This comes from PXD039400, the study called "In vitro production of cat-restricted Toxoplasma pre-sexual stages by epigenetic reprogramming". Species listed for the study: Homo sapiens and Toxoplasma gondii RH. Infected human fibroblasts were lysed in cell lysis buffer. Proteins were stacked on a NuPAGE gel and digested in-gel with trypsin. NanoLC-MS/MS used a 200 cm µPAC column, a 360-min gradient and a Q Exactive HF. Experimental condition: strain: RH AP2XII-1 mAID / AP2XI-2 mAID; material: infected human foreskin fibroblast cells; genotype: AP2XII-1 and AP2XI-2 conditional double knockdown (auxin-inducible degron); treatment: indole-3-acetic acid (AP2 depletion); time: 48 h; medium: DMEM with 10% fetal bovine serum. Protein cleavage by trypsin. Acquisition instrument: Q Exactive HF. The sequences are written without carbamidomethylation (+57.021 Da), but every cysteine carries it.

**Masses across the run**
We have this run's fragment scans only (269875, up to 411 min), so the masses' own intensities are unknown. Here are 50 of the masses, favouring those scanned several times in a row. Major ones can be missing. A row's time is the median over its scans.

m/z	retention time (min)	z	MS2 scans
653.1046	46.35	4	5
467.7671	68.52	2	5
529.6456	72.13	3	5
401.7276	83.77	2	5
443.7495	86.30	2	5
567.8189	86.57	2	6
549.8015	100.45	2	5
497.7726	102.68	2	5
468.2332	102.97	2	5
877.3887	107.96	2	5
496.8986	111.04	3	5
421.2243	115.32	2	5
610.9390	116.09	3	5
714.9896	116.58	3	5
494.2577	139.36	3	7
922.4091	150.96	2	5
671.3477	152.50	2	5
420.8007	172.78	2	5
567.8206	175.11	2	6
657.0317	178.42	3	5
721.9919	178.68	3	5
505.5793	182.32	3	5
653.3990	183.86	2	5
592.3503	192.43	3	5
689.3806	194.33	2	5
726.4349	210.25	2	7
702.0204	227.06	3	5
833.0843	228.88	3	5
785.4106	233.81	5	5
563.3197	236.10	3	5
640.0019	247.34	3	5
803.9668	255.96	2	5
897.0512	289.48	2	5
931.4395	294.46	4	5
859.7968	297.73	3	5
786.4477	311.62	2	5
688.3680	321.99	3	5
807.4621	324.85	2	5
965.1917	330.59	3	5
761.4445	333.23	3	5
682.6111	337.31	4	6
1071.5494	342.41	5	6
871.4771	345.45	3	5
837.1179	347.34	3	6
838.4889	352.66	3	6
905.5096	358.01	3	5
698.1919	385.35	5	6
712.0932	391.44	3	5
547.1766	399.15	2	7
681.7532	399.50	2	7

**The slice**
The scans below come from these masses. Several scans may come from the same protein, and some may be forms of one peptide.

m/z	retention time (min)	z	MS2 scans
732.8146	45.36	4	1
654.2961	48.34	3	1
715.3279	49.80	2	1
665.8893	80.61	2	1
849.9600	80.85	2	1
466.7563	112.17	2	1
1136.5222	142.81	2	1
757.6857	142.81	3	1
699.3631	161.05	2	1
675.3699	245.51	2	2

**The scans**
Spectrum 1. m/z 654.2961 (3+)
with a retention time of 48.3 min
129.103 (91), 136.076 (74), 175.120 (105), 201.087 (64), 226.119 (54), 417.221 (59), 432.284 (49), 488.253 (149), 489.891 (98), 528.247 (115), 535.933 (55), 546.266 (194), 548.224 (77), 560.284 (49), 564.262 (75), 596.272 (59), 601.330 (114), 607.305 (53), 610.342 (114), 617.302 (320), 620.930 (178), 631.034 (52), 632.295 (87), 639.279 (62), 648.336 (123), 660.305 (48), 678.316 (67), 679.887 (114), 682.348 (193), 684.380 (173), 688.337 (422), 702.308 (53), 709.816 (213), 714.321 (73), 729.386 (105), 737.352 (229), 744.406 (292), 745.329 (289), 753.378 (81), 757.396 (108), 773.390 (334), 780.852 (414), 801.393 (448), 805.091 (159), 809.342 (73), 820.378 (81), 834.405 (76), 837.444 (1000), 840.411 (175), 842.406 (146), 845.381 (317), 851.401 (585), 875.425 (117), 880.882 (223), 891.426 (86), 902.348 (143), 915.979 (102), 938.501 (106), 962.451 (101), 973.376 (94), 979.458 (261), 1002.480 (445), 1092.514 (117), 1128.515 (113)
Peptide: EEDREGGEAEEQLSPER as its M+1 isotope
Confidence in the match: 80%
Other contenders: none
Labelled peaks: y1+ 175.120, y4+ 488.253, y5+ 601.330, y6+ 729.386, y7-H2O+ 840.411, y15++ 851.401, b8+ 902.348, b9+ 973.376

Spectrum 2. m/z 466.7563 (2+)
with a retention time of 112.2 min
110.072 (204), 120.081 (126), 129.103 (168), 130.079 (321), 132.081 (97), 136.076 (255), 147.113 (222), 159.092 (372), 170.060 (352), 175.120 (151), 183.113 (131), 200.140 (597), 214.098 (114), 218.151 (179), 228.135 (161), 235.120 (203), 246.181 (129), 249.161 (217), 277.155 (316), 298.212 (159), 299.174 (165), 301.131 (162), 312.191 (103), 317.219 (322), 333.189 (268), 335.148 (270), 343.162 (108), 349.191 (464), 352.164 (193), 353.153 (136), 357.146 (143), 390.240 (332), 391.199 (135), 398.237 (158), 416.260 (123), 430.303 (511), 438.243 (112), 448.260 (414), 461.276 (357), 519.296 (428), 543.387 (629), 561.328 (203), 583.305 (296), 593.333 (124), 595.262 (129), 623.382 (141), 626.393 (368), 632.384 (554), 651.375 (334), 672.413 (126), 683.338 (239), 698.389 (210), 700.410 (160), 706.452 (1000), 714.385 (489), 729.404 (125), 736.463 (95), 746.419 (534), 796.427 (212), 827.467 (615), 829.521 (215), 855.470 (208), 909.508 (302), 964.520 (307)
Peptide: WNLAVMAK
Confidence in the match: 99%
Other contenders: none
Labelled peaks: y1-H2O+ 129.103, y1+ 147.113, immonium W 159.092, y2-H2O+ 200.140, y2+ 218.151, int(NLA) 299.174, b2+ 301.131, y3+ 349.191, y4+ 448.260, y5+ 519.296, y6+ 632.384, y7-NH3+ 729.404, y7+ 746.419

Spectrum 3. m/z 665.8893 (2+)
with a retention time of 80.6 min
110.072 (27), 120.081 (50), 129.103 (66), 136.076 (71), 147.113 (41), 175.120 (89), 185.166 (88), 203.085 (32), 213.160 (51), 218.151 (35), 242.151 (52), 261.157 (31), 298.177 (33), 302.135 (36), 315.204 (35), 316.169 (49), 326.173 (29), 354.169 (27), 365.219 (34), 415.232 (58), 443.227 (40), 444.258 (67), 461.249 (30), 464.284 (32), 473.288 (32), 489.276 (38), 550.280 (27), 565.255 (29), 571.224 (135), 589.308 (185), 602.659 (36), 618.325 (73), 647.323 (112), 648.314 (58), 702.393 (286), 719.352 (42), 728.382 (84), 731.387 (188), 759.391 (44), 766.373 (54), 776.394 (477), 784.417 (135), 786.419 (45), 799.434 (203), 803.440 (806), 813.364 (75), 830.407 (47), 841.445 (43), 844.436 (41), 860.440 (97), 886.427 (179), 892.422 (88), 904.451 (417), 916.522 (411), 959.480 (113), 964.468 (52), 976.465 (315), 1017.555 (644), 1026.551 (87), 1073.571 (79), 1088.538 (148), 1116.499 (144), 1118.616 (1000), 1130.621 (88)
Peptide: VLTTLTLQQASR
Confidence in the match: 99%
Other contenders: none
Labelled peaks: y1+ 175.120, a2+ 185.166, b2+ 213.160, int(LQ) 242.151, y4+ 461.249, y5+ 589.308, y6+ 702.393, y7-NH3+ 786.419, y7+ 803.440, y8+ 916.522, y10+ 1118.616

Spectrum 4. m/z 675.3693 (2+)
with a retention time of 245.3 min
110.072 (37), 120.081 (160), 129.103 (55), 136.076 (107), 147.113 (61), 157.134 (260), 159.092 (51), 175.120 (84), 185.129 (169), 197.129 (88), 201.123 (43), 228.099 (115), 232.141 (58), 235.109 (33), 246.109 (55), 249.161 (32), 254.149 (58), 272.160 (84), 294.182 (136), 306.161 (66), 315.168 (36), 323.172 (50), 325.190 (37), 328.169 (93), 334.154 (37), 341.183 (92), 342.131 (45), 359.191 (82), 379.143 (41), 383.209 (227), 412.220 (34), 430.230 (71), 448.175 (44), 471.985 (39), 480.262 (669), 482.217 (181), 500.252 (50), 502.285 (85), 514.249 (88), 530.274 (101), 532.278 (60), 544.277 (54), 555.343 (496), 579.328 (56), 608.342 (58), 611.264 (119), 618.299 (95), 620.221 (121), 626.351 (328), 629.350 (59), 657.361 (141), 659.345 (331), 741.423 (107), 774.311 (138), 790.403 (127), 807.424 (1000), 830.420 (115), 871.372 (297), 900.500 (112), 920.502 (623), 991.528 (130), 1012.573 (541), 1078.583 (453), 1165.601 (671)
Peptide: ALSSALMPVWFK
Confidence in the match: 99%
Other contenders: none
Labelled peaks: immonium F 120.081, y1-H2O+ 129.103, y1+ 147.113, a2+ 157.134, immonium W 159.092, b2+ 185.129, int(PV) 197.129, int(LS) 201.123, int(SSA-H2O) 228.099, int(SSA) 246.109, b3-H2O+ 254.149, b3+ 272.160, y2+ 294.182, int(WF-CO) 306.161, int(MPV) 328.169, int(WF) 334.154, b4-H2O+ 341.183, b4+ 359.191, int(PVW) 383.209, b5-H2O+ 412.220, b5+ 430.230, y3+ 480.262, int(MPVW) 514.249, int(PVWF) 530.274, y4+ 579.328, y6-NH3+ 790.403, y6+ 807.424, y7+ 920.502, y9+ 1078.583, y10+ 1165.601

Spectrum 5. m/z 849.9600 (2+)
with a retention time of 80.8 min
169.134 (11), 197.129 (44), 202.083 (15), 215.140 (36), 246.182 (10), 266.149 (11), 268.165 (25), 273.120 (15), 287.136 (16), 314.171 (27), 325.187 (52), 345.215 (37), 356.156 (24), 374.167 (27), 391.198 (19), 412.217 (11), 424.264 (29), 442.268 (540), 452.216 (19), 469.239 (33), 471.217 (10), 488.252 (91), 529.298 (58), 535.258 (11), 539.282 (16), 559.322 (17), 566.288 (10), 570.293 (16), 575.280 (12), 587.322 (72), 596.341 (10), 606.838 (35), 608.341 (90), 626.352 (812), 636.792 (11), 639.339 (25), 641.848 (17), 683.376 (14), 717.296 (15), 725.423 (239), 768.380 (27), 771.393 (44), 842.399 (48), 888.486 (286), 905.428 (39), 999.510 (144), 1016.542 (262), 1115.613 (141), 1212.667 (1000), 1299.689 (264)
Peptide: ITANSPVQYVPSPPTK
Confidence in the match: 99%
Other contenders: none
Labelled peaks: b2-H2O+ 197.129, int(NS) 202.083, b2+ 215.140, b3-H2O+ 268.165, int(ANS) 273.120, int(TAN) 287.136, int(PVQ) 325.187, y3+ 345.215, int(TANS) 374.167, int(VQY) 391.198, int(SPVQ) 412.217, y4+ 442.268, b5-H2O+ 469.239, int(PVQY) 488.252, y5+ 529.298, int(PVQYV) 587.322, y11++ 606.838, y6-H2O+ 608.341, y6+ 626.352, b7+ 683.376, y7+ 725.423, y8+ 888.486, y9-NH3+ 999.510, y9+ 1016.542, y10+ 1115.613, y11+ 1212.667, y12+ 1299.689

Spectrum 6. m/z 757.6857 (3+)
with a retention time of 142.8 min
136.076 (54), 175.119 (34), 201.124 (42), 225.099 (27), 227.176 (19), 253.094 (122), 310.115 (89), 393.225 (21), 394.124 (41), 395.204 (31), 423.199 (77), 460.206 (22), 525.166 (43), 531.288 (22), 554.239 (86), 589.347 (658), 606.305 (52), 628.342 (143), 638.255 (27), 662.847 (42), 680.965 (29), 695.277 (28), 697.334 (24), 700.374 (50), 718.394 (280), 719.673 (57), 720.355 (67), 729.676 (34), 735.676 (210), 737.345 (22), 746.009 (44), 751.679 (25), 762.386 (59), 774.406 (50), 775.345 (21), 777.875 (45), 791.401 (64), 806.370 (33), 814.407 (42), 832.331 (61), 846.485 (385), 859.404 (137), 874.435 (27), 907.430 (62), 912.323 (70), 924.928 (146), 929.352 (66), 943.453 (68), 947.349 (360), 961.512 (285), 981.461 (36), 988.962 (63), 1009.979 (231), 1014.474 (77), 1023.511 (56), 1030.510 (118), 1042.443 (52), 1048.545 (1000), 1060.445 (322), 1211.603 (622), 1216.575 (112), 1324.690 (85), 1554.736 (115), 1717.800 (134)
Peptide: DHGLMYDDLYSDKEPVFAR
Confidence in the match: 99%
Other contenders: none
Labelled peaks: immonium Y 136.076, y1+ 175.119, a2+ 225.099, b2+ 253.094, b3+ 310.115, y3+ 393.225, int(YDD) 394.124, a4+ 395.204, b4+ 423.199, int(SDKE) 460.206, int(MYDD) 525.166, b5+ 554.239, y5+ 589.347, y10++ 606.305, y11++ 662.847, y6-H2O+ 700.374, y6+ 718.394, y12++ 720.355, parent-H2O+++ 751.679, y13++ 777.875, b7+ 832.331, y7+ 846.485, y14++ 859.404, y15++ 924.928, b8-H2O+ 929.352, b8+ 947.349, y8+ 961.512, y16++ 981.461, y17++ 1009.979, b9-H2O+ 1042.443, y9+ 1048.545, b9+ 1060.445, y10+ 1211.603, y11+ 1324.690, y13+ 1554.736, y14+ 1717.800

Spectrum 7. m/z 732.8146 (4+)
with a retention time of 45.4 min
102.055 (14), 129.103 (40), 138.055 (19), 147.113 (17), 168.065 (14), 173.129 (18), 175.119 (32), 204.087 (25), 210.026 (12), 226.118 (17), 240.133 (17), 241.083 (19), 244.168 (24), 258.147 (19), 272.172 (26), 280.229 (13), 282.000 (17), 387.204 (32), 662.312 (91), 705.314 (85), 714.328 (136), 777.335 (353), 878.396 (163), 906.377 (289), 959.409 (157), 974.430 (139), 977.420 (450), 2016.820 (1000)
Peptide: KREEEEEEEGSIM[+15.9949]NGSTAEDEEQTR
Confidence in the match: 60%
Other contenders: none
Labelled peaks: immonium E 102.055, y1+ 175.119, int(GSI-H2O) 240.133, int(GSI) 258.147, y3-NH3+ 387.204, y5+ 662.312, b12-H2O++ 714.328, y6+ 777.335, y7+ 906.377, y8-H2O+ 959.409, y8+ 977.420

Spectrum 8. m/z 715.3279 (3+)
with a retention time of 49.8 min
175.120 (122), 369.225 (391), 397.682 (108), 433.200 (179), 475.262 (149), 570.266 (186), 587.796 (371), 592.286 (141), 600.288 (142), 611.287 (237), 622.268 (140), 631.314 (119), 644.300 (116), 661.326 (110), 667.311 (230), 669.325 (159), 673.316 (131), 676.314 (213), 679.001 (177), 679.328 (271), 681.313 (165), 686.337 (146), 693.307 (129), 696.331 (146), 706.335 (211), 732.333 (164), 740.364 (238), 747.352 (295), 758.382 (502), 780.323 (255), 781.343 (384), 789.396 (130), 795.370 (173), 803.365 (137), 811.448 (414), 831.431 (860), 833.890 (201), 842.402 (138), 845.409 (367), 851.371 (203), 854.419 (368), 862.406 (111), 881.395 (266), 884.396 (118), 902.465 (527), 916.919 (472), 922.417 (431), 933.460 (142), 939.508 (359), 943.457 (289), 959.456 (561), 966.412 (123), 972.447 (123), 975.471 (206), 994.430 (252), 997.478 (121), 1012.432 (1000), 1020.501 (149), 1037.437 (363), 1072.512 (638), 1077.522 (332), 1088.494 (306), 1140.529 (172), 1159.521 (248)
Peptide: DRGDVHGGALQDAASAGETCR as its M+1 isotope
Confidence in the match: 99%
Other contenders: none
Labelled peaks: y1+ 175.120, b8++ 397.682, b9++ 433.200, b12++ 611.287, y5+ 622.268, b14-H2O++ 673.316, y6+ 693.307, y15++ 732.333, y8+ 851.371, y9+ 922.417, y10+ 1037.437

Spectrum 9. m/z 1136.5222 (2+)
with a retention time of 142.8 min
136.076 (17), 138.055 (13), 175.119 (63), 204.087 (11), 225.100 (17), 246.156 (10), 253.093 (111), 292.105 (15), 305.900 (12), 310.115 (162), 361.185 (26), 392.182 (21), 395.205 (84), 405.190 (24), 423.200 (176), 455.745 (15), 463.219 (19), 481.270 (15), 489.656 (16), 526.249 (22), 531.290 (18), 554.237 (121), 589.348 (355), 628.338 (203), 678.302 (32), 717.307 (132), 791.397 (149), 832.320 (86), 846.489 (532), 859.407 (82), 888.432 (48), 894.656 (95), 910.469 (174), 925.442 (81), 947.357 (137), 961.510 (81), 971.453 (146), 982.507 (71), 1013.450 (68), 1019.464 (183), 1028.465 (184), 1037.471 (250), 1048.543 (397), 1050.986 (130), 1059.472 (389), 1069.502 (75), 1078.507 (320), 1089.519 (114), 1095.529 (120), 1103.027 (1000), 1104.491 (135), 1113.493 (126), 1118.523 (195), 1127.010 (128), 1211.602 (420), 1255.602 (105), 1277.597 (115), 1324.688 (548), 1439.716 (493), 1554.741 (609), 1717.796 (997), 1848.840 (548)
Peptide: DHGLMYDDLYSDKEPVFAR as its M+1 isotope
Confidence in the match: 99%
Other contenders: none
Labelled peaks: immonium Y 136.076, y1+ 175.119, a2+ 225.100, y2+ 246.156, b2+ 253.093, b3-H2O+ 292.105, b3+ 310.115, int(DLY) 392.182, a4+ 395.205, b4-H2O+ 405.190, b4+ 423.200, b5+ 554.237, y5+ 589.348, b6+ 717.307, b7+ 832.320, y7+ 846.489, y14++ 859.407, b8+ 947.357, y8+ 961.510, b17++ 1013.450, y9+ 1048.543, y18-H2O++ 1069.502, y18++ 1078.507, parent-H2O++ 1127.010, y10+ 1211.602, y11+ 1324.688, y12+ 1439.716, y13+ 1554.741, y14+ 1717.796, y15+ 1848.840

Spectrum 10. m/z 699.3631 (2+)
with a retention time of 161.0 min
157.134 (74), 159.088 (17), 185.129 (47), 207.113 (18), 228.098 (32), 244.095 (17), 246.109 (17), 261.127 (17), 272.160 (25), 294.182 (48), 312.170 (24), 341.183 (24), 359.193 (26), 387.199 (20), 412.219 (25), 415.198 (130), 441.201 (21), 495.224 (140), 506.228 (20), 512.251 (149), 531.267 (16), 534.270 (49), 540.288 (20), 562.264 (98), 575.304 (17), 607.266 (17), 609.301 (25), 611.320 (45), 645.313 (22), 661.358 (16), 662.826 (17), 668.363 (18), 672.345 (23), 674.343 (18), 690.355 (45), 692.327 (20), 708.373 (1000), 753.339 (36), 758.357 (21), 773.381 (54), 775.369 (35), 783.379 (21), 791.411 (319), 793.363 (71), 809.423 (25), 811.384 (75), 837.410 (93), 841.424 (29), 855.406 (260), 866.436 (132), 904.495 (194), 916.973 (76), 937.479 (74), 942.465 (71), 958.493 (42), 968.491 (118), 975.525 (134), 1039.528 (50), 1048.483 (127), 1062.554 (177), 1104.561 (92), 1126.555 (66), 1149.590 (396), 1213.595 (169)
Compared with scan 4, this peptide measures about 47.99 Da heavier. The peaks in common include that scan's b2+, b3+, b4+ and y2+. Shifted by that mass: scan 4's y6+ to 855.406, y7+ to 968.491, y9+ to 1126.555, y10+ to 1213.595.
Peptide: ALSSALM[+15.9949]PVW[+31.9898]FK
Confidence in the match: 90%
Other contenders: none
Labelled peaks: a2+ 157.134, b2+ 185.129, int(SSA-H2O) 228.098, int(SSA) 246.109, int(LM[+15.9949]) 261.127, b3+ 272.160, y2+ 294.182, b4-H2O+ 341.183, b4+ 359.193, b5-H2O+ 412.219, int(PVW[+31.9898]) 415.198, y3-NH3+ 495.224, y3+ 512.251, int(PVW[+31.9898]F) 562.264, y4+ 611.320, b7-H2O+ 672.345, b7+ 690.355, y5+ 708.373, y6-CH4SO+ 791.411, y6+ 855.406, y7-CH4SO+ 904.495, y7+ 968.491, y8+ 1039.528, y9+ 1126.555, y10-CH4SO+ 1149.590, y10+ 1213.595

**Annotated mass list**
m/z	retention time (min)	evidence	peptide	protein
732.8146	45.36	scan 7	KREEEEEEEGSIM[+15.9949]NGSTAEDEEQTR (uncertain)	NEXN, if the peptide is right
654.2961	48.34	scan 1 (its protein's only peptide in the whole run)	EEDREGGEAEEQLSPER as its M+1 isotope (uncertain)	Uncharacterized protein (V5BEZ4), if the peptide is right (rests on one peptide)
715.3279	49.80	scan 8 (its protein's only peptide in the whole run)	DRGDVHGGALQDAASAGETCR as its M+1 isotope	Uncharacterized protein (V5BEZ4) (rests on one peptide)
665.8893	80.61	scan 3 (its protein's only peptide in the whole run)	VLTTLTLQQASR	Uncharacterized protein (V5BEZ4) (rests on one peptide)
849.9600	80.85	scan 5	ITANSPVQYVPSPPTK	Ubiquinol-cytochrome c reductase (B9PTW7)
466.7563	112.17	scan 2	WNLAVMAK	Ubiquinol-cytochrome c reductase (B9PTW7)
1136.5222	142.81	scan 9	DHGLMYDDLYSDKEPVFAR as its M+1 isotope	Ubiquinol-cytochrome c reductase (B9PTW7)
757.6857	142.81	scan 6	DHGLMYDDLYSDKEPVFAR	Ubiquinol-cytochrome c reductase (B9PTW7)
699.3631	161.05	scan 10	ALSSALM[+15.9949]PVW[+31.9898]FK	Ubiquinol-cytochrome c reductase (B9PTW7)
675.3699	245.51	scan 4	ALSSALMPVWFK	Ubiquinol-cytochrome c reductase (B9PTW7)

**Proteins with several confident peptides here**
- Scans 2, 4, 5, 6, 9 and 10: 4 peptides of Ubiquinol-cytochrome c reductase (BN1205_082510, B9PTW7, Toxoplasma gondii). These scans cover residues 19-34, 40-51, 60-67 and 71-89 of its 234 residues.
- Scans 3 and 8: 2 peptides of Uncharacterized protein (BN1205_083920, V5BEZ4, Toxoplasma gondii). These scans cover residues 79-90 and 165-185 of its 1879 residues. Scan 1 may belong here too.